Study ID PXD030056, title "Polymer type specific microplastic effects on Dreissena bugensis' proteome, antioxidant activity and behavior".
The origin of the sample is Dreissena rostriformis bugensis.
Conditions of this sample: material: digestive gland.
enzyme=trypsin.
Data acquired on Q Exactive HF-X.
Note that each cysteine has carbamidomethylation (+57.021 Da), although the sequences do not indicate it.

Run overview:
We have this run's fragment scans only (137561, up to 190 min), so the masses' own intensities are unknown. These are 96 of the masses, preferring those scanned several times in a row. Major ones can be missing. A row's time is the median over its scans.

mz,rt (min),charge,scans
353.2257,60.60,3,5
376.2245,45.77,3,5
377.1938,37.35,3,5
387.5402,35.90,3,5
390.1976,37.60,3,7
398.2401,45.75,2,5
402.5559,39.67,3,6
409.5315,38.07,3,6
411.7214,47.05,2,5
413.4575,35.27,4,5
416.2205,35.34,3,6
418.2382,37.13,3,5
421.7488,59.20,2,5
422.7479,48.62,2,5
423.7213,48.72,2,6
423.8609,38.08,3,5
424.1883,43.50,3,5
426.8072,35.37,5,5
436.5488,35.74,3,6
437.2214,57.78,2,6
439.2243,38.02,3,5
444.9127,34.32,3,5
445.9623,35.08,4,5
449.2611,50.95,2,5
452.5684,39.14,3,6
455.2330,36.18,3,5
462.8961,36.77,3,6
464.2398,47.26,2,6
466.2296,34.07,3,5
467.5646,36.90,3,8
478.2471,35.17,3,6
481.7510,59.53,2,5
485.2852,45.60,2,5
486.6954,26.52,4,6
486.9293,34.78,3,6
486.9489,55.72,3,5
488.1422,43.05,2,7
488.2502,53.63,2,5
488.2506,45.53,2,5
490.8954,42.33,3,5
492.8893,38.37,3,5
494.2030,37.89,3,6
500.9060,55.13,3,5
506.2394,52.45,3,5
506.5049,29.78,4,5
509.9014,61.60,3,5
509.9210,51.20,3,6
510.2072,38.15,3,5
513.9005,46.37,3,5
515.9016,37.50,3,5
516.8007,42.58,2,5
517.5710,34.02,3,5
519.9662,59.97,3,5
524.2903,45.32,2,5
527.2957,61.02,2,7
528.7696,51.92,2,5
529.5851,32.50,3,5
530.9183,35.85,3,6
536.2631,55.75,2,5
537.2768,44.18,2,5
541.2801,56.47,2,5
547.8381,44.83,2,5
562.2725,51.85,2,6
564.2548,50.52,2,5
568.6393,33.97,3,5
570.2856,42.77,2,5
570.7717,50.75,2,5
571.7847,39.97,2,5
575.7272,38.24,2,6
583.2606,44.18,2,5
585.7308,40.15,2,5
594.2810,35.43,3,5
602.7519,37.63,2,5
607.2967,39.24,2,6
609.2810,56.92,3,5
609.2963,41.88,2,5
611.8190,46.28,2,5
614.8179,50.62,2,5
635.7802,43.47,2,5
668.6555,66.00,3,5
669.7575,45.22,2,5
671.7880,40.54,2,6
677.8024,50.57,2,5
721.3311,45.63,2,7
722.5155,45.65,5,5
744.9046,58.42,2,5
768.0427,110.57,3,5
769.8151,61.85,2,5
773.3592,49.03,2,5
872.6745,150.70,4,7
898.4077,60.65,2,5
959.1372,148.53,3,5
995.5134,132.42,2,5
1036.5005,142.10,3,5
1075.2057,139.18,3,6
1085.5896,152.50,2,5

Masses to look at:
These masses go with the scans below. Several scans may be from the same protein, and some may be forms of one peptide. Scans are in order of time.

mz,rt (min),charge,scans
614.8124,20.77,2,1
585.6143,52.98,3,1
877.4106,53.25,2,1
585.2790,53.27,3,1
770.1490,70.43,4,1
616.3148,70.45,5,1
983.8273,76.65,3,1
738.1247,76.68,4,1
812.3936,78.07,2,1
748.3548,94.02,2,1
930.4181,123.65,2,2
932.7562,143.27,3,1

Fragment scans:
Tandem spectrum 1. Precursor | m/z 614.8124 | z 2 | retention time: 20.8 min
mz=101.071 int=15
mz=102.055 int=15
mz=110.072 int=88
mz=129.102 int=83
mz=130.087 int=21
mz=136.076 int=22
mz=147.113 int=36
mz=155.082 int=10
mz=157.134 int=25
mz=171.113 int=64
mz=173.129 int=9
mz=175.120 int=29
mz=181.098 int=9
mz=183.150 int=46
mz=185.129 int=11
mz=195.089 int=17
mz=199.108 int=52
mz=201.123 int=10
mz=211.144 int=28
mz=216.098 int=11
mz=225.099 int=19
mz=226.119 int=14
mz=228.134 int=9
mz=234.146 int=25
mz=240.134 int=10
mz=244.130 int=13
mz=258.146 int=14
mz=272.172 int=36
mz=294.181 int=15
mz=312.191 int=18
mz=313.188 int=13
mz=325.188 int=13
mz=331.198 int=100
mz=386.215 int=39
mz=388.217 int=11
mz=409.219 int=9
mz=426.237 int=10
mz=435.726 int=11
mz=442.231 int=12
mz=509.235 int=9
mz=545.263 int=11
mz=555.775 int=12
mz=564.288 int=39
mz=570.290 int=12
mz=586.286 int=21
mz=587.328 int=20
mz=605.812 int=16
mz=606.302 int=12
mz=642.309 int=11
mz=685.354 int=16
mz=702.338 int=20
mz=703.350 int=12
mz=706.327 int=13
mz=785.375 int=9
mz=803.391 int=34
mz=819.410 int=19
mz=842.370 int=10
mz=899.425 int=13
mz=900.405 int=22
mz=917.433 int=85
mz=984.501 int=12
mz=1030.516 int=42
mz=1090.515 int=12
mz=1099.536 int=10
Putative peptide: TPLNTDQQPSK
Probability correct: 0.99
Also possible: none
Protein: Ras-related protein Rab-14 (DPMN_145838, A0A9D4F6T5, Dreissena polymorpha)
Assignments:
y3	331.198
y8	917.433
y1-18	129.102
a2	171.113
b2	199.108
int(PL-28)	183.150
y9	1030.516
y10^2	564.288
y1	147.113
y7	803.391
int(PL)	211.144
y2	234.146
y8-17	900.405
y1-17	130.087
y6	702.338
b3	312.191
precursor-18^2	605.812
b3-18	294.181
Imm-Q	101.071
int(QP)	226.119
y8-18	899.425
y3-18	313.188
int(PLN)	325.188
y5-17	570.290
y4-17	442.231
y10-17^2	555.775
precursor-17^2	606.302
b6	642.309
int(NT)	216.098
b4	426.237
b2-18	181.098
int(LN)	228.134
y7-18	785.375

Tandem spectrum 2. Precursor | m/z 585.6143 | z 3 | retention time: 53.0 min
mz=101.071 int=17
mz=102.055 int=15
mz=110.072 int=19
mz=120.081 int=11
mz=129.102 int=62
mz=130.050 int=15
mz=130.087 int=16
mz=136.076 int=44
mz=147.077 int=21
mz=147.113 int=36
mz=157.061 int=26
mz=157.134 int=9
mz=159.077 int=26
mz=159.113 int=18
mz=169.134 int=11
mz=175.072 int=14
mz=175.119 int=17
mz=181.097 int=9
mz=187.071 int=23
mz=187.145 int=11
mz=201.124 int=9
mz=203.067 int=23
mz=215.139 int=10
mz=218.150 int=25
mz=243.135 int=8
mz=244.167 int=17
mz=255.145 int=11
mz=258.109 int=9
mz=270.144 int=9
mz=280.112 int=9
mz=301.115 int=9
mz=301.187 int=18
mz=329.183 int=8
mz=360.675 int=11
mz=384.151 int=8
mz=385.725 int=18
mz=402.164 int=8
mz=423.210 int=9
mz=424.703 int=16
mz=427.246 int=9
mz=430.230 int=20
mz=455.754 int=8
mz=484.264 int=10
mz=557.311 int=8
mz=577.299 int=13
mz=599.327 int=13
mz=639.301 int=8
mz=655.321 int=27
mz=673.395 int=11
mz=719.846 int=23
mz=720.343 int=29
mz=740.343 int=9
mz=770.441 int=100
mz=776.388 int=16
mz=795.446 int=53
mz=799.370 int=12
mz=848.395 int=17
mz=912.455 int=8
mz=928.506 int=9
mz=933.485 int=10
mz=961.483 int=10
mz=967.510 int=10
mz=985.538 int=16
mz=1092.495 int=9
Putative peptide: SDLEAQRDVTYEEAK picked at isotope +1
Probability correct: 0.99
Also possible: none
Protein: Ras-related protein Rab-14 (DPMN_145838, A0A9D4F6T5, Dreissena polymorpha)
Assignments:
y1-18	129.102
Imm-Y	136.076
y1	147.113
y12^2 isotope	720.343
y11^2	655.321
y2	218.150
b2	203.067
y12^2	719.846
Imm-Q	101.071
y1-17	130.087
y13^2	776.388
Imm-E	102.055
a2	175.072
y6	740.343
y2-17	201.124
y3-18	329.183
y5	639.301

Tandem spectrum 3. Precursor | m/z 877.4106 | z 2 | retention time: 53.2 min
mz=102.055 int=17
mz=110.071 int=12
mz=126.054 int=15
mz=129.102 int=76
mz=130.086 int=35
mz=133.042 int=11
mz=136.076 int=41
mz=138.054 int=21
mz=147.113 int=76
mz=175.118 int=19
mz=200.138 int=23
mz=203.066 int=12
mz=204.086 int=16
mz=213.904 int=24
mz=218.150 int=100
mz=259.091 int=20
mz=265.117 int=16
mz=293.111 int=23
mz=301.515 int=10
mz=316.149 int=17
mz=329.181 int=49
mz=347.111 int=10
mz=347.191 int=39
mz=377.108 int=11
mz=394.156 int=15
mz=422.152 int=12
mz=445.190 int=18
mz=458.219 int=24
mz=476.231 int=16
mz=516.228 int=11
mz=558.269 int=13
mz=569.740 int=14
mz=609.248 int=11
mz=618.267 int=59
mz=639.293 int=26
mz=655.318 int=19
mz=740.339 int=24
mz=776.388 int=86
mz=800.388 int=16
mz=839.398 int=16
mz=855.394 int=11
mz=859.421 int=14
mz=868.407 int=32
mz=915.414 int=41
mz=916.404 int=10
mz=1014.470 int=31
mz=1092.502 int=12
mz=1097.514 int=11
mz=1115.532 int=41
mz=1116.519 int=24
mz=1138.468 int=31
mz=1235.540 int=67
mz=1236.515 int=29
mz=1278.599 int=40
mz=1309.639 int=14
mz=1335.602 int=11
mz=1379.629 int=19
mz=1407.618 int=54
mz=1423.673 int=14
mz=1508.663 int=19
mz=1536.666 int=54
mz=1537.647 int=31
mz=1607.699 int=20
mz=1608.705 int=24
Putative peptide: SDLEAQRDVTYEEAK
Probability correct: 0.99
Also possible: none
Protein: Ras-related protein Rab-14 (DPMN_145838, A0A9D4F6T5, Dreissena polymorpha)
Assignments:
y2	218.150
y13^2	776.388
y1	147.113
y1-18	129.102
b12	1407.618
b13	1536.666
y3-18	329.181
b8	915.414
Imm-Y	136.076
b10	1115.532
b11	1278.599
y3	347.191
y1-17	130.086
precursor-18^2	868.407
b9	1014.470
y5	639.293
y6	740.339
b8^2	458.219
b14 isotope	1608.705
int(YE)	293.111
y2-18	200.138
b14	1607.699
int(EE)	259.091
y11^2	655.318
b4	445.190
Imm-E	102.055
b3	316.149
y4	476.231
int(TY)	265.117
b7	800.388
y11	1309.639
b10^2	558.269
int(YEE)	422.152
b2	203.066
b5	516.228
b10-18	1097.514

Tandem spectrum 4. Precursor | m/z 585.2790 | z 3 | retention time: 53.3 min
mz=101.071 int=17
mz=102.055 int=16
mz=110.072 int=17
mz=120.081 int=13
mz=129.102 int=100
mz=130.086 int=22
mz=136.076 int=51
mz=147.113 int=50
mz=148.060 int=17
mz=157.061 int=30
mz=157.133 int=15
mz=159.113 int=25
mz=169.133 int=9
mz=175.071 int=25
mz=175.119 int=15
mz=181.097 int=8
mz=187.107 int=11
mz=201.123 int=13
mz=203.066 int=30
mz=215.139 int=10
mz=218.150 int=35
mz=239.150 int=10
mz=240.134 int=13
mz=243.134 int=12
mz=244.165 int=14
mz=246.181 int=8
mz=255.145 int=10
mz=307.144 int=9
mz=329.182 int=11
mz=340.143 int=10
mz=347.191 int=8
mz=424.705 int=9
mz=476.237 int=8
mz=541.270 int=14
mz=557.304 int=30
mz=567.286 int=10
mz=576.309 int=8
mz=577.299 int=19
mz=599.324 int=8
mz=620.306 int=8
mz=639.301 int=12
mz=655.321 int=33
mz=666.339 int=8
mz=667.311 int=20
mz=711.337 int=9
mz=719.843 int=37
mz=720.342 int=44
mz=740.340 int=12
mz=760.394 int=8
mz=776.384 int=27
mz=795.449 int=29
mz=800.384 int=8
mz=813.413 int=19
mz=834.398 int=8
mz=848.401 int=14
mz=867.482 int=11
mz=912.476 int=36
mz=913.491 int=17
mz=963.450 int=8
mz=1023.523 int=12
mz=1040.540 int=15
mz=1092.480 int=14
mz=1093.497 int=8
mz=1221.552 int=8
Same neutral mass as scan 3, in a different charge state and at about the same time. The peaks in common include that scan's y1, y2, y3, y4, y5, y6, y11^2 and y13^2.
Putative peptide: SDLEAQRDVTYEEAK
Probability correct: 0.99
Also possible: none
Protein: Ras-related protein Rab-14 (DPMN_145838, A0A9D4F6T5, Dreissena polymorpha)
Assignments:
y1-18	129.102
Imm-Y	136.076
y1	147.113
y12^2 isotope	720.342
y12^2	719.843
y2	218.150
y11^2	655.321
b2	203.066
y13^2	776.384
a2	175.071
y1-17	130.086
Imm-Q	101.071
Imm-E	102.055
y2-17	201.123
y5	639.301
y6	740.340
y3-18	329.182
y12-17^2	711.337
b7	800.384
y4	476.237
y3	347.191

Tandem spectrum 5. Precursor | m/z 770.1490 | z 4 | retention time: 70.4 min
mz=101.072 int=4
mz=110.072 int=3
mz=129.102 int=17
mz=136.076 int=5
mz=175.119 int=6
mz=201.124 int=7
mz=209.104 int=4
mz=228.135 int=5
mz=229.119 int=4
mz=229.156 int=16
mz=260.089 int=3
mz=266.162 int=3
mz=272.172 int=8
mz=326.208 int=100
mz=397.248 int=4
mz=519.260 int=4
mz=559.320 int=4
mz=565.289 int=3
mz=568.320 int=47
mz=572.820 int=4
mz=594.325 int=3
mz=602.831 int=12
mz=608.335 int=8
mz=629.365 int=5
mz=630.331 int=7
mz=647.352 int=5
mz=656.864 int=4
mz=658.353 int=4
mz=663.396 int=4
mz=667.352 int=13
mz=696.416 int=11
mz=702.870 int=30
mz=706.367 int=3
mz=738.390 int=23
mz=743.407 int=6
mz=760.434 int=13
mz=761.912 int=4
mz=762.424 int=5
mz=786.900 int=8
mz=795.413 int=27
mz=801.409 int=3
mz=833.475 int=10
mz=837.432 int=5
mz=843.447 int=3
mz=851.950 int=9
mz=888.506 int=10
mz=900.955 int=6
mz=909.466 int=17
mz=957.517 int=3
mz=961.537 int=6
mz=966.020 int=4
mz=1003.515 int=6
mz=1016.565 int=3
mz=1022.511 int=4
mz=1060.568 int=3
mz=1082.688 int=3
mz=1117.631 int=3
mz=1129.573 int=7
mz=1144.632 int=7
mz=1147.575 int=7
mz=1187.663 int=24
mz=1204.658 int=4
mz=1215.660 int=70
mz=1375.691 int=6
Putative peptide: KIYQNIQDGSLDLNAAESGVQHKPAQPR
Probability correct: 0.99
Also possible: none
Protein: Ras-related protein Rab-14 (DPMN_145838, A0A9D4F6T5, Dreissena polymorpha)
Assignments:
y5	568.320
y13^2	702.870
y15^2	795.413
y14^2	738.390
y17^2	909.466
y12^2	667.352
b6	760.434
y11^2	602.831
y6	696.416
y7	833.475
y16^2	851.950
y2	272.172
y15-17^2	786.900
int(SL)	201.124
b10	1147.575
b5-17	630.331
b10-18	1129.573
y17-17^2	900.955
b12	1375.691
y1	175.119
b8	1003.515
y8	961.537
b6-17	743.407
b5	647.352
int(NI)	228.135
Imm-Y	136.076
b15^2	837.432
int(LD)	229.119
int(IYQN)	519.260
y11	1204.658
y10^2	559.320
Imm-Q	101.072
y18^2	966.020
y12-18^2	658.353
Imm-H	110.072
y16-17^2	843.447
int(HK)	266.162
y10	1117.631
int(DGS)	260.089
y11-17^2	594.325
b10-18^2	565.289

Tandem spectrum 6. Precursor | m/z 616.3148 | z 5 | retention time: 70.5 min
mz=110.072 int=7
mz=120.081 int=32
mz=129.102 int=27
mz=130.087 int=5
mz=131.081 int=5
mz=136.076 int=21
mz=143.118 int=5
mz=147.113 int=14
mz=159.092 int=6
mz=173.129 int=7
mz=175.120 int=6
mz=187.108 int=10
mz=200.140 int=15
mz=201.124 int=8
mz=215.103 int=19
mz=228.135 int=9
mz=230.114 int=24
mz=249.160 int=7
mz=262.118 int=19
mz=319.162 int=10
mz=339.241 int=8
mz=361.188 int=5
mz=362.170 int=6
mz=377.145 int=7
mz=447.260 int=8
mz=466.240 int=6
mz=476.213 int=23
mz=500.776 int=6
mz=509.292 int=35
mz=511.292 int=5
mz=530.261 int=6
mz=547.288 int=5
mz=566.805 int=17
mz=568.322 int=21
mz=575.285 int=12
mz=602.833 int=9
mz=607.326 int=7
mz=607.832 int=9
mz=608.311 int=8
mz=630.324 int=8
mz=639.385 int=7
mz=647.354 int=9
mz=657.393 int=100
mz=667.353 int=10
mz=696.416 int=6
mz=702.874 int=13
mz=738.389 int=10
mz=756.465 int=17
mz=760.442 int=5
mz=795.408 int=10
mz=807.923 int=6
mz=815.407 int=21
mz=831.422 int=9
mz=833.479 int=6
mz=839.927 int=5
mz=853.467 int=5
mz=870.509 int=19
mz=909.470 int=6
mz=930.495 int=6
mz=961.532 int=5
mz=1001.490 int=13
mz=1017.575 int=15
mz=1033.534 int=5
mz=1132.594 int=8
The same neutral mass as scan 5, at another charge and at about the same time. The peaks in common include scan 5's y7, y8, y11^2, y12^2, y13^2, y14^2, y15^2 and y17^2.
Putative peptide: KIYQNIQDGSLDLNAAESGVQHKPAQPR
Probability correct: 0.90
Also possible: none
Protein: Ras-related protein Rab-14 (DPMN_145838, A0A9D4F6T5, Dreissena polymorpha)
Assignments:
y5	568.322
Imm-Y	136.076
y13^2	702.874
y14^2	738.389
y15^2	795.408
y12^2	667.353
y11^2	602.833
b5	647.354
b5-17	630.324
Imm-H	110.072
y6	696.416
y17^2	909.470
y7	833.479
y1	175.120
b6	760.442
y8	961.532
Likely co-fragmented peptide: VDFNVPLKGDK, charge 2, m/z 616.34; its peaks: y1 147.113, b2 215.103, y3 319.162, b3 362.170, y4 447.260, b4 476.213, b5 575.285, y6 657.393, y7 756.465, y8 870.509, y9 1017.575

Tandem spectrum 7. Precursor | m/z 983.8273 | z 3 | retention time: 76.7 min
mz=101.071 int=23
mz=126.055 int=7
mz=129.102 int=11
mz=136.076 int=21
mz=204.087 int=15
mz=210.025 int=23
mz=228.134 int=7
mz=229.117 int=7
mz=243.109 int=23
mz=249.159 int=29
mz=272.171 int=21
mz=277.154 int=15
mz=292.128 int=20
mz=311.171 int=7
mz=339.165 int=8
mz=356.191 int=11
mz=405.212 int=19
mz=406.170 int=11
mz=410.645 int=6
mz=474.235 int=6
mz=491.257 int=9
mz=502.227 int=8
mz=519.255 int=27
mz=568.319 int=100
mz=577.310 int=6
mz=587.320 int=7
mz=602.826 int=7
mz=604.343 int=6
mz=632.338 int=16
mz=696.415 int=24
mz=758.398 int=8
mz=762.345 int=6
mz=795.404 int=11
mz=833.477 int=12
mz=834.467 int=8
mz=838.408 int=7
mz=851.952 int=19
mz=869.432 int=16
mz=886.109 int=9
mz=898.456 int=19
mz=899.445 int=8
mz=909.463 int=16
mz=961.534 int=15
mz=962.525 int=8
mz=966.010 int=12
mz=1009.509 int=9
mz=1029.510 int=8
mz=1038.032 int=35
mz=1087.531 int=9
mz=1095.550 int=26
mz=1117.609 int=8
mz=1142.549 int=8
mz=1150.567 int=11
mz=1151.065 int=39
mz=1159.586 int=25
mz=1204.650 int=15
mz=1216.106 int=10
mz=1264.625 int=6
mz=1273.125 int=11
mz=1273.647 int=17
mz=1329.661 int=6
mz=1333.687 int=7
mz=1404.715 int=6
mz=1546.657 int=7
Compared with scan 6, this peptide measures about 128.08 Da lighter. Shared peaks include that scan's y5, y6, y7, y8, y11^2, y15^2 and y17^2.
Putative peptide: IYQNIQDGSLDLNAAESGVQHKPAQPR
Probability correct: 0.99
Also possible: none
Protein: Ras-related protein Rab-14 (DPMN_145838, A0A9D4F6T5, Dreissena polymorpha)
Assignments:
y5	568.319
y22-17^2	1151.065
y20^2	1038.032
a2	249.159
b4	519.255
y21^2	1095.550
y22^2	1159.586
y6	696.415
int(QN)	243.109
Imm-Q	101.071
Imm-Y	136.076
y2	272.171
int(YQ)	292.128
y16^2	851.952
b3	405.212
y17^2	909.463
b5	632.338
y8	961.534
y11	1204.650
b2	277.154
y7	833.477
y18^2	966.010
y24^2	1273.125
int(QNI)	356.191
int(YQN)	406.170
y15^2	795.404
y22-18^2	1150.567
y23^2	1216.106
a4	491.257
y19^2	1009.509
y20-17^2	1029.510
b4-17	502.227
y10	1117.609
y12	1333.687
int(NI)	228.134
y11^2	602.826
int(LD)	229.117
a5	604.343
y13	1404.715
y24-17^2	1264.625

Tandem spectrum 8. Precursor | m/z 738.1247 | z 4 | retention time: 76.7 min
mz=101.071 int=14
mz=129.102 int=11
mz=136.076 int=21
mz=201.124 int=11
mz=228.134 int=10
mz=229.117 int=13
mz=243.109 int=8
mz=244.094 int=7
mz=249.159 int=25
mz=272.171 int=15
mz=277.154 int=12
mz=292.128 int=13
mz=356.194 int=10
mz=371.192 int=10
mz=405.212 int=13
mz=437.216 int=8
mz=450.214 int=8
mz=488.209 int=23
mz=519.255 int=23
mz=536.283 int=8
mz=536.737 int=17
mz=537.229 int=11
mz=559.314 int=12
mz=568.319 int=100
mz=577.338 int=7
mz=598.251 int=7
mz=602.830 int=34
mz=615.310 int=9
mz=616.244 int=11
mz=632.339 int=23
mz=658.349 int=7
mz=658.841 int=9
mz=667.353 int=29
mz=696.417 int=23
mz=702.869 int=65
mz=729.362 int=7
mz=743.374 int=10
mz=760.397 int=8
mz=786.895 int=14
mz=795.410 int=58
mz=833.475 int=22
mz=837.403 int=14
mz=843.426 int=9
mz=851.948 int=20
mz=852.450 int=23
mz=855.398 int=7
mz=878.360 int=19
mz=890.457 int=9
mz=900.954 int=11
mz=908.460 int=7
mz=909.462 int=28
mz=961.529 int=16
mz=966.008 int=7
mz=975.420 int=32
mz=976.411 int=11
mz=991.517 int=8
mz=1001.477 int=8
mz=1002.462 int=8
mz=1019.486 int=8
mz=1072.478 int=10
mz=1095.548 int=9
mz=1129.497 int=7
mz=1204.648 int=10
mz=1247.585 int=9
Same neutral mass as scan 7, in a different charge state and at about the same time. Shared peaks include scan 7's y8, y11, y11^2, y15^2, y16^2, y17^2, y18^2 and y21^2.
Putative peptide: IYQNIQDGSLDLNAAESGVQHKPAQPR
Probability correct: 0.99
Also possible: none
Protein: Ras-related protein Rab-14 (DPMN_145838, A0A9D4F6T5, Dreissena polymorpha)
Assignments:
y5	568.319
y13^2	702.869
y15^2	795.410
y11^2	602.830
y12^2	667.353
y17^2	909.462
a2	249.159
b4	519.255
y6	696.417
b5	632.339
y16^2 isotope	852.450
y7	833.475
Imm-Y	136.076
y16^2	851.948
y8	961.529
y2	272.171
y15-17^2	786.895
Imm-Q	101.071
b3	405.212
int(LD)	229.117
int(YQ)	292.128
b2	277.154
y10^2	559.314
y17-17^2	900.954
int(SL)	201.124
int(NI)	228.134
int(QNI)	356.194
b6-17	743.374
y11	1204.648
b5-17	615.310
y12-17^2	658.841
b11	1247.585
y21^2	1095.548
b9	1019.486
b6	760.397
int(QN)	243.109
int(QD)	244.094
y18^2	966.008
y12-18^2	658.349

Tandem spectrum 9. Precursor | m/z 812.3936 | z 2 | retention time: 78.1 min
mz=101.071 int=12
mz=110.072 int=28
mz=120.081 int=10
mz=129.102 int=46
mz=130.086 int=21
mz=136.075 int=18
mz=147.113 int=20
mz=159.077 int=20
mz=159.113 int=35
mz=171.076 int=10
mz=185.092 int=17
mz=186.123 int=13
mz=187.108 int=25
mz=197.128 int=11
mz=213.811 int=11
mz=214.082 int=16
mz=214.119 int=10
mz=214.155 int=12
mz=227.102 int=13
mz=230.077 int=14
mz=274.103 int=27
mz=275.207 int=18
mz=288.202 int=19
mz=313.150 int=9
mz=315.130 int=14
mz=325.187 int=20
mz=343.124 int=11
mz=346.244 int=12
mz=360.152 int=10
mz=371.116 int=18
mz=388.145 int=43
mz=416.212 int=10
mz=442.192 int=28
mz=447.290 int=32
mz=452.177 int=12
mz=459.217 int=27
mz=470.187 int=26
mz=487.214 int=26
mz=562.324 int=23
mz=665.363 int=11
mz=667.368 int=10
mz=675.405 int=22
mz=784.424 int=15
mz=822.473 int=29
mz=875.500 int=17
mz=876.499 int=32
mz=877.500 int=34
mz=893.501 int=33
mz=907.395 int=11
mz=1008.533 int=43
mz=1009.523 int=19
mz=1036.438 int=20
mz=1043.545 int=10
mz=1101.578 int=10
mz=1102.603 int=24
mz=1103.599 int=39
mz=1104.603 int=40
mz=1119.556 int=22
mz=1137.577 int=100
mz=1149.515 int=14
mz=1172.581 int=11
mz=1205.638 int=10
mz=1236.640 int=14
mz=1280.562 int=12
Putative peptide: TGDNVEDAFLDTAKK
Probability correct: 0.99
Also possible: none
Protein: Ras-related protein Rab-14 (DPMN_145838, A0A9D4F6T5, Dreissena polymorpha)
Assignments:
y10	1137.577
y1-18	129.102
y9	1008.533
b4	388.145
y8	893.501
y4	447.290
y7	822.473
b3	274.103
a5	459.217
b5-17	470.187
b5	487.214
y5	562.324
y10-18	1119.556
y6	675.405
y1-17	130.086
y1	147.113
b2	159.077
b4-17	371.116
y2	275.207
y8-18	875.500
int(DN)	230.077
y11	1236.640
int(NV-28)	186.123
y3	346.244
int(NV)	214.119
int(DTAK)	416.212
Imm-F	120.081
a4	360.152

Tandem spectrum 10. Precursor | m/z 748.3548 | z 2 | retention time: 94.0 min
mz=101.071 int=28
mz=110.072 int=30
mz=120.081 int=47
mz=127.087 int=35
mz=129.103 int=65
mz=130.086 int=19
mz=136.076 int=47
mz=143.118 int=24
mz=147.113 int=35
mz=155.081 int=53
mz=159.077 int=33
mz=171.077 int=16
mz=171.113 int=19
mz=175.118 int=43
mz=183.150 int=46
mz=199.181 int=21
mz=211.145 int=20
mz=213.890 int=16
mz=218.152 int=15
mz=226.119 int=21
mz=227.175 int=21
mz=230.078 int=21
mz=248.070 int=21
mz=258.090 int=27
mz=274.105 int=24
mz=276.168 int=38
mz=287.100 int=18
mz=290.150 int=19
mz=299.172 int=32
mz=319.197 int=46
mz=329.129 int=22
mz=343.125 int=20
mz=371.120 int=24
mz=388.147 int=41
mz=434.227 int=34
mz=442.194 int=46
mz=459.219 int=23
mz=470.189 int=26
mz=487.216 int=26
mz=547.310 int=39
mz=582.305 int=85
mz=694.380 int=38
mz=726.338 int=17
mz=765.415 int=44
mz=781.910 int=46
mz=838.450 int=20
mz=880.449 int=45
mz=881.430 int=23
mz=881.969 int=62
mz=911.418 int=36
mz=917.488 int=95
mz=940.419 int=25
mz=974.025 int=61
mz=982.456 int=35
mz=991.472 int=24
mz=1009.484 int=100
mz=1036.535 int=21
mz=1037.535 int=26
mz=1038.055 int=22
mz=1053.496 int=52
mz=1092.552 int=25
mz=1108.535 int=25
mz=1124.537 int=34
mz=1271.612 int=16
Against scan 9, this peptide measures about 128.08 Da lighter. Shared peaks include that scan's b2, b3, b4, b5 and y1. Shifted by that mass: that scan's y7 to 694.380 (y6 here), y8 to 765.415 (y7 here), y9 to 880.449 (y8 here), y10 to 1009.484 (y9 here).
Putative peptide: TGDNVEDAFLDTAK
Probability correct: 0.90
Also possible: none
Protein: Ras-related protein Rab-14 (DPMN_145838, A0A9D4F6T5, Dreissena polymorpha)
Assignments:
y9	1009.484
y1-18	129.103
Imm-F	120.081
y3	319.197
y8	880.449
y7	765.415
b4	388.147
y5	547.310
y6	694.380
y1	147.113
y4	434.227
b2	159.077
b5-17	470.189
b5	487.216
b4-17	371.120
y9-18	991.472
b3	274.105
a5	459.219
y1-17	130.086
int(GDN)	287.100
y2	218.152

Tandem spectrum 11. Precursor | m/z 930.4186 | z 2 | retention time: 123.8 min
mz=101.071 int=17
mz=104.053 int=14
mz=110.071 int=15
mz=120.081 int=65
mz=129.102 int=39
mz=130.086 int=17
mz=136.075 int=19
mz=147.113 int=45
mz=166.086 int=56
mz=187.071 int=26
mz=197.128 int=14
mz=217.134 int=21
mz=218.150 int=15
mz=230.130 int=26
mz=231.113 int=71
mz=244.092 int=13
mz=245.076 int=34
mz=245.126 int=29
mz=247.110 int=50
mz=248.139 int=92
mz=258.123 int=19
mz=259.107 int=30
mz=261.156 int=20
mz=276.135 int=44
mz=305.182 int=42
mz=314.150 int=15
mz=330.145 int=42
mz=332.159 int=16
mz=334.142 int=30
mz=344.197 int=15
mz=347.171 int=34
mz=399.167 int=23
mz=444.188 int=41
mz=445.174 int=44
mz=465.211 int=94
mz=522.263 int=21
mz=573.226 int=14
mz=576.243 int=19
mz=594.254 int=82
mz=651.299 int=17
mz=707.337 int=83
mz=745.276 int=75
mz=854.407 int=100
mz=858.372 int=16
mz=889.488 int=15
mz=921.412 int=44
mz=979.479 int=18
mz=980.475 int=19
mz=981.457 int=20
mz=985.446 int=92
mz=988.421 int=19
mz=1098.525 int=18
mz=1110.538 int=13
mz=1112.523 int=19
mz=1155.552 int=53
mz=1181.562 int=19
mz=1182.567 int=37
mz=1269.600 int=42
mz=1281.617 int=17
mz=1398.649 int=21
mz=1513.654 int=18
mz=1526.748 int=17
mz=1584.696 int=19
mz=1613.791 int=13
Putative peptide: QFADENGLMFLECSAK
Probability correct: 0.99
Also possible: none
Protein: Ras-related protein Rab-14 (DPMN_145838, A0A9D4F6T5, Dreissena polymorpha)
Assignments:
y7	854.407
y4	465.211
a2	248.139
y8	985.446
y6	707.337
y5	594.254
b7-17	745.276
Imm-F	120.081
y10	1155.552
y1	147.113
b4-17	445.174
b2	276.135
precursor-18^2	921.412
b3-17	330.145
y11	1269.600
y3	305.182
b4-18	444.188
y1-18	129.102
int(DE)	245.076
b3	347.171
b2-17	259.107
int(AD)	187.071
y12	1398.649
b2-18	258.123
y5-18	576.243
b9-18	988.421
y14	1584.696
y9	1098.525
y13	1513.654
a1	101.071
y1-17	130.086
b8-17	858.372
y2	218.150
Imm-M	104.053
b5-18	573.226
int(EN)	244.092
Likely co-fragmented peptide: VM[Oxidation]SPFVAMTNIENFNK, charge 2, m/z 929.45; its peaks: b2 247.110, y2 261.156, b3 334.142, y4 522.263, y8 979.479, y10 1181.562

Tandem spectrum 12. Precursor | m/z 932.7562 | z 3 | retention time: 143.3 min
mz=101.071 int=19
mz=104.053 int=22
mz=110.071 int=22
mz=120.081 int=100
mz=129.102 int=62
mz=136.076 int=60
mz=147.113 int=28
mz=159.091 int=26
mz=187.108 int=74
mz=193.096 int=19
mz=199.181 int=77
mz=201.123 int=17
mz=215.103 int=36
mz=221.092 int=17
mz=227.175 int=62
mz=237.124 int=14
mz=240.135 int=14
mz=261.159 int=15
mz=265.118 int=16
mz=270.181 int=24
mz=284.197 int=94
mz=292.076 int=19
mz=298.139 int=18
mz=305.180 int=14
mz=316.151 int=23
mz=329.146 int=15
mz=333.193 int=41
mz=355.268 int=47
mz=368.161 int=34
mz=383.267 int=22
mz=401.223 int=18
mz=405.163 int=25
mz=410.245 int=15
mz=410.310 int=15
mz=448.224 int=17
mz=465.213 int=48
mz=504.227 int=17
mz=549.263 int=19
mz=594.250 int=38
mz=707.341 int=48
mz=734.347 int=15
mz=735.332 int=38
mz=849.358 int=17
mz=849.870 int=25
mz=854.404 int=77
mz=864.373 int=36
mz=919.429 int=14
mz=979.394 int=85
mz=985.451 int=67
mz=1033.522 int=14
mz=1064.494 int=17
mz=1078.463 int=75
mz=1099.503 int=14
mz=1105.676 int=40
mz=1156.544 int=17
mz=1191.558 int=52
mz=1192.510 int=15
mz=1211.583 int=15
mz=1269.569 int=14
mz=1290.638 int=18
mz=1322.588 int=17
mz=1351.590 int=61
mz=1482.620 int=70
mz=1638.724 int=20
Putative peptide: DVTYEEAKQFADENGLMFLECSAK picked at isotope +1
Probability correct: 0.80
Also possible: DVTYEEAKQFADEN[Deamidated]GLMFLECSAK [0.10]
The 1 Da shift has two readings: isotope or deamidation.
Protein: Ras-related protein Rab-14 (DPMN_145838, A0A9D4F6T5, Dreissena polymorpha)
Assignments under the best match:
Imm-F	120.081
y7	854.404
a2	187.108
y8	985.451
y1-18	129.102
Imm-Y	136.076
y4	465.213
y6	707.341
y5	594.250
b2	215.103
y1	147.113
b3	316.151
Imm-M	104.053
Imm-Q	101.071
b3-18	298.139
y2-17	201.123
b9	1064.494
b15^2	849.358
y3	305.180

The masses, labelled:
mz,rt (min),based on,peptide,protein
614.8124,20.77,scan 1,TPLNTDQQPSK,Ras-related protein Rab-14 (A0A9D4F6T5)
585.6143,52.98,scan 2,SDLEAQRDVTYEEAK picked at isotope +1,Ras-related protein Rab-14 (A0A9D4F6T5)
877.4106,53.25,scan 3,SDLEAQRDVTYEEAK,Ras-related protein Rab-14 (A0A9D4F6T5)
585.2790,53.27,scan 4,SDLEAQRDVTYEEAK,Ras-related protein Rab-14 (A0A9D4F6T5)
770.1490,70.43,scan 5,KIYQNIQDGSLDLNAAESGVQHKPAQPR,Ras-related protein Rab-14 (A0A9D4F6T5)
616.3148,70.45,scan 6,KIYQNIQDGSLDLNAAESGVQHKPAQPR,Ras-related protein Rab-14 (A0A9D4F6T5)
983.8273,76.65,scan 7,IYQNIQDGSLDLNAAESGVQHKPAQPR,Ras-related protein Rab-14 (A0A9D4F6T5)
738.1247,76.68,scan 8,IYQNIQDGSLDLNAAESGVQHKPAQPR,Ras-related protein Rab-14 (A0A9D4F6T5)
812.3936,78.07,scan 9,TGDNVEDAFLDTAKK,Ras-related protein Rab-14 (A0A9D4F6T5)
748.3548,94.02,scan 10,TGDNVEDAFLDTAK,Ras-related protein Rab-14 (A0A9D4F6T5)
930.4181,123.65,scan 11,QFADENGLMFLECSAK,Ras-related protein Rab-14 (A0A9D4F6T5)
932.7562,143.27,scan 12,DVTYEEAKQFADENGLMFLECSAK picked at isotope +1 (uncertain),Ras-related protein Rab-14 (A0A9D4F6T5)

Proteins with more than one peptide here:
- Scans 1, 2, 3, 4, 5, 6, 7, 8, 9, 10, 11 and 12: 8 peptides of Ras-related protein Rab-14 (DPMN_145838, A0A9D4F6T5, Dreissena polymorpha). These scans cover residues 107-190 of its 195 residues.